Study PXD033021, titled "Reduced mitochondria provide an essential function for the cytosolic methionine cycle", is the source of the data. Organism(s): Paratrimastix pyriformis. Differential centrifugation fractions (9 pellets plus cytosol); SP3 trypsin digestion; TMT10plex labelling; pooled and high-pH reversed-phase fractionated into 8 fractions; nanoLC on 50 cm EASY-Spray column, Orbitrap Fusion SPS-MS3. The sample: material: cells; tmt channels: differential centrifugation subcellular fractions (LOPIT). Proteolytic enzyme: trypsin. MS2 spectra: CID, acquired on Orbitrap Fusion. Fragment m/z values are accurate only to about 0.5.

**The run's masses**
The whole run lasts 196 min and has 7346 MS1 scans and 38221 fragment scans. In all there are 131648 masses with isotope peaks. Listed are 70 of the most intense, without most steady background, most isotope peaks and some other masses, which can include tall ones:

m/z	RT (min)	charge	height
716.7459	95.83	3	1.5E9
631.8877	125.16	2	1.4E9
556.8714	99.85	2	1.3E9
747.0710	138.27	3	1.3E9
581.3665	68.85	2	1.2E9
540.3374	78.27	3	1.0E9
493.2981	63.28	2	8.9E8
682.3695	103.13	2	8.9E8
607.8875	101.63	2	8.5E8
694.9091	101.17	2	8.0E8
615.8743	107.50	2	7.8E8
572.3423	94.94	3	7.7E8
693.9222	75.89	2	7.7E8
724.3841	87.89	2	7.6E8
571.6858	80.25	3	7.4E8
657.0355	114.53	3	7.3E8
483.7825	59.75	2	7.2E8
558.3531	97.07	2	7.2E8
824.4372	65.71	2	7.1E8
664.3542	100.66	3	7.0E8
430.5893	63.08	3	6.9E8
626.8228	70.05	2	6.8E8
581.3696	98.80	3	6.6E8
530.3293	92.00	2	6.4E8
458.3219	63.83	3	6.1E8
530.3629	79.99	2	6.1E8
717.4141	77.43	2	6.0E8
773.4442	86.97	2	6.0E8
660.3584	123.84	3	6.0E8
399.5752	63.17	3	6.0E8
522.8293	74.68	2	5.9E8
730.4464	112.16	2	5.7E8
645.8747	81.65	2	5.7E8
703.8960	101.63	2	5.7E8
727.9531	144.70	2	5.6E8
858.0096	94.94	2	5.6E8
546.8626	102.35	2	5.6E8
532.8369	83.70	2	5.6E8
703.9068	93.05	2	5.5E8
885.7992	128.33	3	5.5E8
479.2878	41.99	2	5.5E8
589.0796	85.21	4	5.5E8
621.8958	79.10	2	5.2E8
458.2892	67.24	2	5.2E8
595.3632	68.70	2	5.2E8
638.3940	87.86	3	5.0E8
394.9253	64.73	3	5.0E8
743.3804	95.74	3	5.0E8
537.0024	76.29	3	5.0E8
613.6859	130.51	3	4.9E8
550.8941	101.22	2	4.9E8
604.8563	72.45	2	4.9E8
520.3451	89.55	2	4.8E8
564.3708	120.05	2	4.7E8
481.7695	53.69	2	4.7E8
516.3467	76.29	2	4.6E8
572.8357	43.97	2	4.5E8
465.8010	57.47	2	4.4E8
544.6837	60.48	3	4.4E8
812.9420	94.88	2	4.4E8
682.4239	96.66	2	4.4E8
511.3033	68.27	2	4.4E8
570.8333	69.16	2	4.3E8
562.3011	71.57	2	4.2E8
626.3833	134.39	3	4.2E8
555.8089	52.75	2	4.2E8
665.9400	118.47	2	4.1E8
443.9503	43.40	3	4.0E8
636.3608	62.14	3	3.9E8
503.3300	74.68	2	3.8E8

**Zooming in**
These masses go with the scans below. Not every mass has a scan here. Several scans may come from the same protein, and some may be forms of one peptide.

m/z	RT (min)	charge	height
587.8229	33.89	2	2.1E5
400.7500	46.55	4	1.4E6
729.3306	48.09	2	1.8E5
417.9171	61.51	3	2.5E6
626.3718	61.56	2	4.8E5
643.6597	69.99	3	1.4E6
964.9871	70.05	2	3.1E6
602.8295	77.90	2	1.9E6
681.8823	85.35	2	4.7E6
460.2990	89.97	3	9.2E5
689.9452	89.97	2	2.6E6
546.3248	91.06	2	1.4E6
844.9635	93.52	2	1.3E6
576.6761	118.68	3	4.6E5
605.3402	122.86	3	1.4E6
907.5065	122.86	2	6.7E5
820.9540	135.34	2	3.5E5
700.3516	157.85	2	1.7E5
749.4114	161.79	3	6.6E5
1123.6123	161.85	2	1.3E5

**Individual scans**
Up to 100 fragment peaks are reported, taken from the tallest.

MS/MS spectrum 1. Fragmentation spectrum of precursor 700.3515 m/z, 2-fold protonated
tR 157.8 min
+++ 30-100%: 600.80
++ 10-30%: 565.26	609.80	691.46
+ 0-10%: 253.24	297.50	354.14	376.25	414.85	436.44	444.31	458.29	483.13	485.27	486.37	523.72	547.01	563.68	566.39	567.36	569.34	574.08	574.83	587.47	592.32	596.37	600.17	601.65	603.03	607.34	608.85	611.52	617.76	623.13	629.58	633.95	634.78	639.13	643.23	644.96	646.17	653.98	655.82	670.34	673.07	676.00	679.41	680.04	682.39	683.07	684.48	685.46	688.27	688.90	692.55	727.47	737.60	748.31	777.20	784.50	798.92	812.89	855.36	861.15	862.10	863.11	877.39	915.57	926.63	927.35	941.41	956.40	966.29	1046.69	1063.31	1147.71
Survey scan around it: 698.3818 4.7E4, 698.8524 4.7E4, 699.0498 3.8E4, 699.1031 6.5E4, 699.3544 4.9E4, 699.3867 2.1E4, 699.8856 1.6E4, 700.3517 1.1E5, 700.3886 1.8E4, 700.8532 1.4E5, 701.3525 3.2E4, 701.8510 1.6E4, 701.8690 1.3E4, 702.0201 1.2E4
Sequence: (+229.16)-TLPWGMMTAY
Probability correct: 85%
Competing matches: something unlisted, 15%
Peak assignments: y3 354.14, y4 485.27, y8 956.40, b2 444.31, b4 727.47, b6 915.57, b7 1046.69, b8 1147.71, prec-H2O 2+ 691.46, y4 M+1 486.37

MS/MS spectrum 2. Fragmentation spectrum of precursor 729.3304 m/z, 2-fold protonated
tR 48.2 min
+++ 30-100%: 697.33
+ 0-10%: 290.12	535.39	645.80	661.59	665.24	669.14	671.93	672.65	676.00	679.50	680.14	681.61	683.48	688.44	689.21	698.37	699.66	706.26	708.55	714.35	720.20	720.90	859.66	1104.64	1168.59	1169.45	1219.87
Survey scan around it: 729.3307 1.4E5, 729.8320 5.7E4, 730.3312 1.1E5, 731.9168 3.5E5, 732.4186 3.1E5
Sequence: (+229.16)-SAFAGM(+15.99)NEDDR
Probability correct: 60%
Competing matches: something unlisted, 40%
Peak assignments: y2 290.12, b9 1168.59, prec-H2O 2+ 720.20, b9 M+1 1169.45

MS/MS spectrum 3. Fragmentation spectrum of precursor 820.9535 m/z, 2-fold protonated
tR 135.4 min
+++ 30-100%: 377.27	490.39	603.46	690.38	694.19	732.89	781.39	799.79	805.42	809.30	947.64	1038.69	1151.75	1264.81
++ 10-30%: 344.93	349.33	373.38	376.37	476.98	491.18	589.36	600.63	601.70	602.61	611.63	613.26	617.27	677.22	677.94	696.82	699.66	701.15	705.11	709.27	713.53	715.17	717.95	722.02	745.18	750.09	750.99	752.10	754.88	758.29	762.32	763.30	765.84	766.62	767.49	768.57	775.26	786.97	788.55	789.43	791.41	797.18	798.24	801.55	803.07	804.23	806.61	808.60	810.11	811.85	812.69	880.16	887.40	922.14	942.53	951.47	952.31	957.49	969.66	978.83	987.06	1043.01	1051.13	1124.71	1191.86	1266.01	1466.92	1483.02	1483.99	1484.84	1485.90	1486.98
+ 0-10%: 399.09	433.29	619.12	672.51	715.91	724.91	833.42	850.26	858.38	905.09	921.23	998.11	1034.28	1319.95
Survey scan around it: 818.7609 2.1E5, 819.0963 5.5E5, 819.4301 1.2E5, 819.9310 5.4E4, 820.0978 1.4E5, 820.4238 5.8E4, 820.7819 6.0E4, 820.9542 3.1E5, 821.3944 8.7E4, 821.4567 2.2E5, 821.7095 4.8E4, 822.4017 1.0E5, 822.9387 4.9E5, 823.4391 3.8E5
Sequence: (+229.16)-FLISEQPFQFR
Probability correct: 99%
Competing matches: -
Peak assignments: y5 694.19, y7 951.47, y8 1038.69, y9 1151.75, y10 1264.81, b1 377.27, b2 490.39, b3 603.46, b4 690.38, b6 947.64, b8 1191.86, b9 1319.95, b10 1466.92, y3-NH3 433.29, b4-H2O 672.51, b5-H2O 801.55, a1 349.33, y7 M+1 952.31, y10 M+1 1266.01

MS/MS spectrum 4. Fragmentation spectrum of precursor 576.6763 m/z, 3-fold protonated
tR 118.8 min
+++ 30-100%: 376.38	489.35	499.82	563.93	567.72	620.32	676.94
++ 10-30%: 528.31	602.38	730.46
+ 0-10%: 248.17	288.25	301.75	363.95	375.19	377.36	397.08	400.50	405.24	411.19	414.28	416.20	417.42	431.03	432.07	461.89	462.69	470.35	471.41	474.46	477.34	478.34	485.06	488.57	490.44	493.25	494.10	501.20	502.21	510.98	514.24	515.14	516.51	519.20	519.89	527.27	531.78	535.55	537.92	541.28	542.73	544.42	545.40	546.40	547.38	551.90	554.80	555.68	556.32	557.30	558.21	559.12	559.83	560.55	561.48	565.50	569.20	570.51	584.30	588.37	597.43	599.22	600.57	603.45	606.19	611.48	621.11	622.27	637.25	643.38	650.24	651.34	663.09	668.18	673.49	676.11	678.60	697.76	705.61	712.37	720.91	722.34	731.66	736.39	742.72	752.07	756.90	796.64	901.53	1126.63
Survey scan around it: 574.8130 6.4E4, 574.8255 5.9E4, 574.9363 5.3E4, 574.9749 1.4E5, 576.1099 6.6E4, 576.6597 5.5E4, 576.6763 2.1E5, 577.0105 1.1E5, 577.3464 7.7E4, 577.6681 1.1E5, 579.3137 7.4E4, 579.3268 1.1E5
Sequence: (+229.16)-GLQDSPPMALLK(+229.16)
Probability correct: 99%
Competing matches: -
Peak assignments: y1 376.38, y2 489.35, y3 602.38, y4 673.49, y6 901.53, y7 2+ 499.82, b4 643.38, b5 730.46, b9 1126.63, b9 2+ 563.93, b10 2+ 620.32, b11 2+ 676.94, b3 or b8 2+ 528.31, y1 M+1 377.36, y2 M+1 490.44, y3 M+1 603.45, b5 M+1 731.66

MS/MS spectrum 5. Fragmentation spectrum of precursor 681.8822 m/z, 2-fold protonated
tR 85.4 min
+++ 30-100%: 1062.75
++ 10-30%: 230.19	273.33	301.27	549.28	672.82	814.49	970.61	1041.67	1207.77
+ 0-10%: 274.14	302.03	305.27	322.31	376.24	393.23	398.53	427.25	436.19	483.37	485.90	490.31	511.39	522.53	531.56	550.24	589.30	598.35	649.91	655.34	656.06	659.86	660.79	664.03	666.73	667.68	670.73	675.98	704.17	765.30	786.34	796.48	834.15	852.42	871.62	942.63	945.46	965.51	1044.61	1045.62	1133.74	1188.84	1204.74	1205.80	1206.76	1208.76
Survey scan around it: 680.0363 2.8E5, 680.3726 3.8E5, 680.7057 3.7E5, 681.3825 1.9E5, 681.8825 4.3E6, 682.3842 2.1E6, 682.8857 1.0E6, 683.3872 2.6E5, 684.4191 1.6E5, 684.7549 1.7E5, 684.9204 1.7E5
Sequence: (+229.16)-APLSSEGVAFR
Probability correct: 99%
Competing matches: -
Peak assignments: y3 393.23, y5 549.28, y7 765.30, y8 852.42, y9 965.51, y10 1062.75, b1 301.27, b3 511.39, b4 598.35, b6 814.49, b7 871.62, b8 970.61, b9 1041.67, b10 1188.84, y2-NH3 305.27, y3-NH3 376.24, y10-H2O 1044.61, a1 273.33, a8 942.63, prec-H2O 2+ 672.82, y5 M+1 550.24

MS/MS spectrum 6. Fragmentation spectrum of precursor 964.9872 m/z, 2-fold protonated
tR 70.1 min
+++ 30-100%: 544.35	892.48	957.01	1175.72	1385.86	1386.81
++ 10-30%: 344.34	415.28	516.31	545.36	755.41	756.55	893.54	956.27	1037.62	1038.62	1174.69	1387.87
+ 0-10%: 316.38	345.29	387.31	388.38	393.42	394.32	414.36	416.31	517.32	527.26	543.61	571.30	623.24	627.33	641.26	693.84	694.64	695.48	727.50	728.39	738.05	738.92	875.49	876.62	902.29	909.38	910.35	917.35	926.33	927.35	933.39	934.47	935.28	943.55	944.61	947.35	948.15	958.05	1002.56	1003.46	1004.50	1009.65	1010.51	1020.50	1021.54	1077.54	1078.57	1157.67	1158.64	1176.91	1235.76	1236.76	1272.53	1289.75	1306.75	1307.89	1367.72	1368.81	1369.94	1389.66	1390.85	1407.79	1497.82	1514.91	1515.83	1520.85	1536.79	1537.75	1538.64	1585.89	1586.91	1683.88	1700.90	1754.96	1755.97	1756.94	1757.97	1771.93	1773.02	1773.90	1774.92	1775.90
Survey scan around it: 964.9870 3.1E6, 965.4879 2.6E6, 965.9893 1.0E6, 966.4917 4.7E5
Sequence: (+229.16)-NAEPNPGQPTATEAFR
Probability correct: 99%
Competing matches: -
Peak assignments: y3 393.42, y8 892.48, y10 1077.54, y11 1174.69, y13 1385.86, y14 1514.91, y15 1585.89, b1 344.34, b2 415.28, b3 544.35, b4 641.26, b5 755.41, b7 909.38, b8 1037.62, b10 1235.76, b11 1306.75, b12 1407.79, b13 1536.79, b15 1754.96, y8-NH3 875.49, y11-NH3 1157.67, y13-NH3 1368.81, y14-NH3 1497.82, b3-NH3 527.26, b11-NH3 1289.75, a1 316.38, a2 387.31, a3 516.31, a5 727.50, a8 1009.65, prec-H2O 2+ 956.27, y3 M+1 394.32, b2 M+1 416.31, b3 M+1 545.36, b5 M+1 756.55, y8-NH3 M+1 876.62, y8 M+1 893.54, b7 M+1 910.35, b8 M+1 1038.62, y10 M+1 1078.57, y11-NH3 M+1 1158.64, b10 M+1 1236.76, y13-NH3 M+1 1369.94

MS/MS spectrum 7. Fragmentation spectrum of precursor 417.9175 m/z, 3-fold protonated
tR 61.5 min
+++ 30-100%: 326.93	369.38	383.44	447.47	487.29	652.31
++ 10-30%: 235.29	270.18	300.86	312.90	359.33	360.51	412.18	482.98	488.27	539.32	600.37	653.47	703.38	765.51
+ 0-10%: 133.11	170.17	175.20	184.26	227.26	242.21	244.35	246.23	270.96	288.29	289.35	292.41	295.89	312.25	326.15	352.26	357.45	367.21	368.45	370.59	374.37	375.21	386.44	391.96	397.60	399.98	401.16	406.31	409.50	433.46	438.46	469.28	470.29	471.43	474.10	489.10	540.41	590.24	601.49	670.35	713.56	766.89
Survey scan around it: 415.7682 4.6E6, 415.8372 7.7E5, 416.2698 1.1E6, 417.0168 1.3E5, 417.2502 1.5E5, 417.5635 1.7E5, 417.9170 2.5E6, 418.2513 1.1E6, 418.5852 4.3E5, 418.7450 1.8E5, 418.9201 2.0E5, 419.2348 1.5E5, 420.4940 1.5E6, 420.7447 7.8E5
Sequence: (+229.16)-HGDLIQAIR
Probability correct: 99%
Competing matches: -
Peak assignments: y1 175.20, y2 288.29, y3 359.33, y4 487.29, y4 2+ 244.35, y5 600.37, y5 2+ 300.86, y6 713.56, y6 2+ 357.45, b1 367.21, b4 652.31, b4 2+ 326.93, b5 765.51, b5 2+ 383.44, b6 2+ 447.47, b7 2+ 482.98, y4-NH3 470.29, b5-H2O 2+ 374.37, b3 2+ or y2-H2O 270.18, b3 or b8 2+ 539.32, prec-H2O 3+ 412.18, y4-NH3 M+1 471.43, y4 M+1 488.27, y5 M+1 601.49, b4 M+1 653.47

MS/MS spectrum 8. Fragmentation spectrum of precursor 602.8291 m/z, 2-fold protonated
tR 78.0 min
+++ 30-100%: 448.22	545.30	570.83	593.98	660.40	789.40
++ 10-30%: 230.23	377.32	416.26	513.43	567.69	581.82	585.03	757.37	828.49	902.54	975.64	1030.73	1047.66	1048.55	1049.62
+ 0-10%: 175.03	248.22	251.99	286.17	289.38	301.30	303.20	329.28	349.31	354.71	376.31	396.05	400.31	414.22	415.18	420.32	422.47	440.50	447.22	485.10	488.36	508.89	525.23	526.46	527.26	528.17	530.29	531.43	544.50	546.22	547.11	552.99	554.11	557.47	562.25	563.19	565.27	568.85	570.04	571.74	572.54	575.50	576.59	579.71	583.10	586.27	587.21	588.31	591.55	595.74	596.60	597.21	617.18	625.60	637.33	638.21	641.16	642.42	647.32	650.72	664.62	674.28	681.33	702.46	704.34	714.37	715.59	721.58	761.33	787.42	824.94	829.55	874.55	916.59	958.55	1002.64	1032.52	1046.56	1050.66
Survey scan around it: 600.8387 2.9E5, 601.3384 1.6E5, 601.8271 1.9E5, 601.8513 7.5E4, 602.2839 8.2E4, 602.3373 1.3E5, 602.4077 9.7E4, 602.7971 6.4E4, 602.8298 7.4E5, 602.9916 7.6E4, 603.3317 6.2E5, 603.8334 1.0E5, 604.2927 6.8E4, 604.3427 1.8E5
Sequence: (+229.16)-FAPDELQR
Probability correct: 99%
Competing matches: -
Peak assignments: y2 303.20, y3 416.26, y4 545.30, y5 660.40, y6 757.37, y7 828.49, b1 377.32, b2 448.22, b5 789.40, b6 902.54, y2-NH3 286.17, a1 349.31, a2 420.32, prec-H2O 2+ 593.98, y4 M+1 546.22, y7 M+1 829.55

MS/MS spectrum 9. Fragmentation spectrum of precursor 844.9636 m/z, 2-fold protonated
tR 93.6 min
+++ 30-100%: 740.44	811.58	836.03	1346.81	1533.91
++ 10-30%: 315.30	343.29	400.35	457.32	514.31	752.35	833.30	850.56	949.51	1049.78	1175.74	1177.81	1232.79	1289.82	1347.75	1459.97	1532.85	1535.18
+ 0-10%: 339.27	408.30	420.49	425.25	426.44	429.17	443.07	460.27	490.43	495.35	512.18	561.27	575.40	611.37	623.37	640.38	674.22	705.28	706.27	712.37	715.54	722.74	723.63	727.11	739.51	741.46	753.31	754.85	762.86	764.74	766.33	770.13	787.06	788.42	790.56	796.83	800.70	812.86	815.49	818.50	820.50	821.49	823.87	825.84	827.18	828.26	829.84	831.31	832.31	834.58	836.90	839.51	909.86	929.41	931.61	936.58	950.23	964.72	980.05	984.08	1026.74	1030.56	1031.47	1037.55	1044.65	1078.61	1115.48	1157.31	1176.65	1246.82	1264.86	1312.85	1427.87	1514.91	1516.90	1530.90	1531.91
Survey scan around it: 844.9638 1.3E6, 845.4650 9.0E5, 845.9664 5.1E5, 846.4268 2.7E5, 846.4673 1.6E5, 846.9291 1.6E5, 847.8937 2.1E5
Sequence: (+229.16)-IGGGPEVPLQSYSR
Probability correct: 99%
Competing matches: -
Peak assignments: y3 425.25, y4 512.18, y5 640.38, y7 850.56, y8 949.51, y9 1078.61, y10 1175.74, y11 1232.79, y12 1289.82, y13 1346.81, b1 343.29, b2 400.35, b3 457.32, b4 514.31, b5 611.37, b6 740.44, b7 839.51, b8 936.58, b9 1049.78, b10 1177.81, b11 1264.86, b12 1427.87, b13 1514.91, y3-NH3 408.30, y4-NH3 495.35, y5-NH3 623.37, y8-H2O 931.61, b7-H2O 821.49, b11-H2O 1246.82, a1 315.30, a6 712.37, a7 811.58, prec-H2O 2+ 836.03, b6 M+1 741.46, y10 M+1 1176.65, y13 M+1 1347.75

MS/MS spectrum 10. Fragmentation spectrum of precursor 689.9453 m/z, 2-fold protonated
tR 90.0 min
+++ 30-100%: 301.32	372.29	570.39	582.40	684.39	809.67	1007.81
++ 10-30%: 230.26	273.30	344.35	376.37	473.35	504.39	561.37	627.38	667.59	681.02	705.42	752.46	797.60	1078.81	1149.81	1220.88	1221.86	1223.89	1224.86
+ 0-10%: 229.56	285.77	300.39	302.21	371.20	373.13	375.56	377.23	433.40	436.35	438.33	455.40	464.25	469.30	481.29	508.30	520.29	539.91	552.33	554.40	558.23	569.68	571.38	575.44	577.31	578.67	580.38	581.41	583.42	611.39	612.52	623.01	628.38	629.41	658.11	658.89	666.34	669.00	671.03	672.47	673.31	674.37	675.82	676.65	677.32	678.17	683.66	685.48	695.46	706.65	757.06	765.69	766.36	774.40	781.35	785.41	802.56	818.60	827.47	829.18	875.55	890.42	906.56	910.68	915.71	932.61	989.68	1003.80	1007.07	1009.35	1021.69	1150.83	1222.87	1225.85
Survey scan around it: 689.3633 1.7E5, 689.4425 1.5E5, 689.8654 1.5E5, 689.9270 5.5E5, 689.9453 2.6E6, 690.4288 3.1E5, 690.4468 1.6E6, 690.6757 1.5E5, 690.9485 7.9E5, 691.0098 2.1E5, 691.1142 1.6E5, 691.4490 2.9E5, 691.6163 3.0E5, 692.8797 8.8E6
Sequence: (+229.16)-AAPLLGGPPK(+229.16)
Probability correct: 99%
Competing matches: -
Peak assignments: y1 376.37, y2 473.35, y3 570.39, y4 627.38, y5 684.39, y6 797.60, y7 910.68, y8 1007.81, y8 2+ 504.39, y9 1078.81, y9 2+ 539.91, b1 301.32, b2 372.29, b3 469.30, b4 582.40, b5 695.46, b6 752.46, b7 809.67, b9 1003.80, y3-H2O 552.33, a1 273.30, a2 344.35, a4 554.40, a5 or y5-NH3 667.59, prec-H2O 2+ 681.02, b2 M+1 373.13, y1 M+1 377.23, y3 M+1 571.38, b4 M+1 583.42, y4 M+1 628.38, y5 M+1 685.48

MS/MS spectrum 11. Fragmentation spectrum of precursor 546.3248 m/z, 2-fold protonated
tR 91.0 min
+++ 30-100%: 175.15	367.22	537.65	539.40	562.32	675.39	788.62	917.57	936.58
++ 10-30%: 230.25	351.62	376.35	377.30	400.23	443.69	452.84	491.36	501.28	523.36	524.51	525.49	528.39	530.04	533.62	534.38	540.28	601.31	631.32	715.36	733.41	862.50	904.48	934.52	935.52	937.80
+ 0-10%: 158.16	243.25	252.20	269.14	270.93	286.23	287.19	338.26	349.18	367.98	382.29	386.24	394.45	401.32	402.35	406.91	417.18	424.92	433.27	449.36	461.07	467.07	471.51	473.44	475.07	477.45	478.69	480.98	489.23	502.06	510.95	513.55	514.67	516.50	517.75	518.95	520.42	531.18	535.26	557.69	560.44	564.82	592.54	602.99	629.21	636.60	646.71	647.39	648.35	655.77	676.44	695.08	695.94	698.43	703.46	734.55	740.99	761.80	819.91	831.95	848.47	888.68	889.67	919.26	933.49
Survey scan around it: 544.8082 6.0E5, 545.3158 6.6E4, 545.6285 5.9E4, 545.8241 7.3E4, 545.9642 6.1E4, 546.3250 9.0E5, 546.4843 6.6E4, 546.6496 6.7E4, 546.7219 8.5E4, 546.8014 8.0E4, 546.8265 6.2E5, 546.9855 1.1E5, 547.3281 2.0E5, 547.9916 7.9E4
Sequence: (+229.16)-FNAILER
Probability correct: 99%
Competing matches: -
Peak assignments: y1 175.15, y3 417.18, y5 601.31, y6 715.36, b1 377.30, b2 491.36, b3 562.32, b4 675.39, b5 788.62, b6 917.57, y1-NH3 158.16, y2-H2O 286.23, y2-NH3 287.19, y3-NH3 400.23, y6-NH3 698.43, a3 534.38, prec-H2O 2+ 537.65, y3-NH3 M+1 401.32, b4 M+1 676.44

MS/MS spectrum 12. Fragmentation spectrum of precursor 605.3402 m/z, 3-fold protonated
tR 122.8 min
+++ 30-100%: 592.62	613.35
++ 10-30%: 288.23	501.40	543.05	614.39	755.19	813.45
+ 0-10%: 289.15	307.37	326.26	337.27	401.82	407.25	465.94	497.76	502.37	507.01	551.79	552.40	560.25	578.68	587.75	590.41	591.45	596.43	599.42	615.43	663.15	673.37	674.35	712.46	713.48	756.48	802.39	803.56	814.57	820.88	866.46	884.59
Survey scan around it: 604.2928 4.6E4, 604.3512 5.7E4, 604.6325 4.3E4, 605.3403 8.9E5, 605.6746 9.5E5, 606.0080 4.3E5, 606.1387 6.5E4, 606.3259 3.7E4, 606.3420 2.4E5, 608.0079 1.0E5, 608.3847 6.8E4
Sequence: (+229.16)-AMGALEQATVPLDIR
Probability correct: 99%
Competing matches: -
Peak assignments: y2 288.23, y5 613.35, y5 2+ 307.37, y6 712.46, y7 813.45, y8 884.59, y9 2+ 507.01, b4 560.25, b5 673.37, b6 802.39, b7 2+ 465.94, b8 2+ 501.40, b9 2+ 551.79, b9-H2O 2+ 543.05, b10-H2O 2+ 592.62, b13-H2O 2+ 755.19, prec-H2O 3+ 599.42, y5 M+1 614.39, b5 M+1 674.35, y6 M+1 713.48, b6 M+1 803.56, y7 M+1 814.57

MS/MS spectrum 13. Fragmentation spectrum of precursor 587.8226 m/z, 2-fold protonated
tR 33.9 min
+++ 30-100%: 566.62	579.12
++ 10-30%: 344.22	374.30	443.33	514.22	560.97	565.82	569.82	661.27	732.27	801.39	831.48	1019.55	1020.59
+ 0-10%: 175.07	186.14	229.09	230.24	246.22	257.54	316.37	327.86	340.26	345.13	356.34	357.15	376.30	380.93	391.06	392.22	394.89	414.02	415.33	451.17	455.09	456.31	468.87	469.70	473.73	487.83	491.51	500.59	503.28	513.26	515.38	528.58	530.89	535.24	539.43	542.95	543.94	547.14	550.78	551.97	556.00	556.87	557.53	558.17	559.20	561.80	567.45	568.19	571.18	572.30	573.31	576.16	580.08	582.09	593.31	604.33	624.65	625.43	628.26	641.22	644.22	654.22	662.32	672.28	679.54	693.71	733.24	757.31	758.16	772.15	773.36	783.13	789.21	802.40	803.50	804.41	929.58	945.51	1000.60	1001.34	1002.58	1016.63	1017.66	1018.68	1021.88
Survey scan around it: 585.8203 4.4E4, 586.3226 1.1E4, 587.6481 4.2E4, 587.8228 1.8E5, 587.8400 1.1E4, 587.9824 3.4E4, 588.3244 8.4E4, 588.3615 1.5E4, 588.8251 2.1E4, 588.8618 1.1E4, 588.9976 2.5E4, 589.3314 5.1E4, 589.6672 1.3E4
Sequence: (+229.16)-NVAGTEQAR
Probability correct: 99%
Competing matches: -
Peak assignments: y1 175.07, y2 246.22, y3 374.30, y5 604.33, y6 661.27, y7 732.27, y8 831.48, b1 344.22, b2 443.33, b3 514.22, b4 571.18, b5 672.28, b6 801.39, b7 929.58, b8 1000.60, y3-NH3 357.15, a2 415.33, prec-H2O 2+ 579.12, b3 M+1 515.38, b4 M+1 572.30, y6 M+1 662.32, y7 M+1 733.24, b6 M+1 802.40

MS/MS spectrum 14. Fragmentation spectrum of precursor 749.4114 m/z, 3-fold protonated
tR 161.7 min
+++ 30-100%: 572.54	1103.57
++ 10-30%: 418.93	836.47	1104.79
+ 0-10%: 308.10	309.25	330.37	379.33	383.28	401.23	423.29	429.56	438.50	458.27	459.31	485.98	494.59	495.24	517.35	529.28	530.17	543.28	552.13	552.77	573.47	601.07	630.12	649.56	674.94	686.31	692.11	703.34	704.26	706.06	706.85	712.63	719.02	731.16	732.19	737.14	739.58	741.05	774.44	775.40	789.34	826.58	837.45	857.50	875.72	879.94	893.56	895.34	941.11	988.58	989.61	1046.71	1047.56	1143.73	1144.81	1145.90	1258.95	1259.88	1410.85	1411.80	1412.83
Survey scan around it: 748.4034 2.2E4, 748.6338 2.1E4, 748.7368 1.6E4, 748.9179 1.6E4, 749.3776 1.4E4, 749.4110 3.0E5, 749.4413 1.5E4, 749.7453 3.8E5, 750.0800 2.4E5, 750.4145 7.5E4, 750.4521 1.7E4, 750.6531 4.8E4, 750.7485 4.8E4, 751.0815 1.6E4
Sequence: (+229.16)-DATWATLDPPIPPLAPWR
Probability correct: 99%
Competing matches: -
Peak assignments: y3 458.27, y4 529.28, y7 836.47, y7 2+ 418.93, y9 1046.71, y10 1143.73, y10 2+ 572.54, y11 2+ 630.12, b4 703.34, b5 774.44, b7 988.58, b8 1103.57, b9 2+ 601.07, b10 2+ 649.56, b11 1410.85, b11 2+ 706.06, y3 M+1 459.31, y4 M+1 530.17, b4 M+1 704.26, b5 M+1 775.40, y7 M+1 837.45, b7 M+1 989.61, y9 M+1 1047.56, y10 M+1 1144.81

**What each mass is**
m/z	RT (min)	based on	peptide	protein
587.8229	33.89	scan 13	(+229.16)-NVAGTEQAR	E3 ubiquitin-protein ligase (A0ABQ8UGX6)
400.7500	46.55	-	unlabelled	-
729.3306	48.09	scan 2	(+229.16)-SAFAGM(+15.99)NEDDR (uncertain)	E3 ubiquitin-protein ligase (A0ABQ8UGX6), if the peptide is right
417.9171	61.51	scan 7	(+229.16)-HGDLIQAIR	E3 ubiquitin-protein ligase (A0ABQ8UGX6)
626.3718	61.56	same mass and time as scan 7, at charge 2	(+229.16)-HGDLIQAIR	E3 ubiquitin-protein ligase (A0ABQ8UGX6)
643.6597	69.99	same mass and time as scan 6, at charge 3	(+229.16)-NAEPNPGQPTATEAFR	E3 ubiquitin-protein ligase (A0ABQ8UGX6)
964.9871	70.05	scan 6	(+229.16)-NAEPNPGQPTATEAFR	E3 ubiquitin-protein ligase (A0ABQ8UGX6)
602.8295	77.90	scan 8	(+229.16)-FAPDELQR	E3 ubiquitin-protein ligase (A0ABQ8UGX6)
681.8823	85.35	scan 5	(+229.16)-APLSSEGVAFR	E3 ubiquitin-protein ligase (A0ABQ8UGX6)
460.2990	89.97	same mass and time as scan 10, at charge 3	(+229.16)-AAPLLGGPPK(+229.16)	E3 ubiquitin-protein ligase (A0ABQ8UGX6)
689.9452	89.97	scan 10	(+229.16)-AAPLLGGPPK(+229.16)	E3 ubiquitin-protein ligase (A0ABQ8UGX6)
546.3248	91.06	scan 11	(+229.16)-FNAILER	E3 ubiquitin-protein ligase (A0ABQ8UGX6)
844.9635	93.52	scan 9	(+229.16)-IGGGPEVPLQSYSR	E3 ubiquitin-protein ligase (A0ABQ8UGX6)
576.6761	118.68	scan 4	(+229.16)-GLQDSPPMALLK(+229.16)	E3 ubiquitin-protein ligase (A0ABQ8UGX6)
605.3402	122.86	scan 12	(+229.16)-AMGALEQATVPLDIR	E3 ubiquitin-protein ligase (A0ABQ8UGX6)
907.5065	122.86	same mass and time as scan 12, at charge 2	(+229.16)-AMGALEQATVPLDIR	E3 ubiquitin-protein ligase (A0ABQ8UGX6)
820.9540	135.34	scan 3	(+229.16)-FLISEQPFQFR	E3 ubiquitin-protein ligase (A0ABQ8UGX6)
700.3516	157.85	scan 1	(+229.16)-TLPWGMMTAY	E3 ubiquitin-protein ligase (A0ABQ8UGX6)
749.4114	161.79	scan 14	(+229.16)-DATWATLDPPIPPLAPWR	E3 ubiquitin-protein ligase (A0ABQ8UGX6)
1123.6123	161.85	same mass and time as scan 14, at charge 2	(+229.16)-DATWATLDPPIPPLAPWR	E3 ubiquitin-protein ligase (A0ABQ8UGX6)

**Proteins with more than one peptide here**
- Scans 1, 3, 4, 5, 6, 7, 8, 9, 10, 11, 12, 13 and 14: 13 peptides of E3 ubiquitin-protein ligase (PAPYR_5673, A0ABQ8UGX6). These scans cover residues 3786-3800, 3891-3906, 4163-4170, 4293-4304, 4440-4449, 4512-4518, 4906-4916, 5334-5347, 5371-5380, 5519-5529, 5625-5633, 5714-5731 and 5842-5850 of its 5991 residues. Scan 2 may belong here too.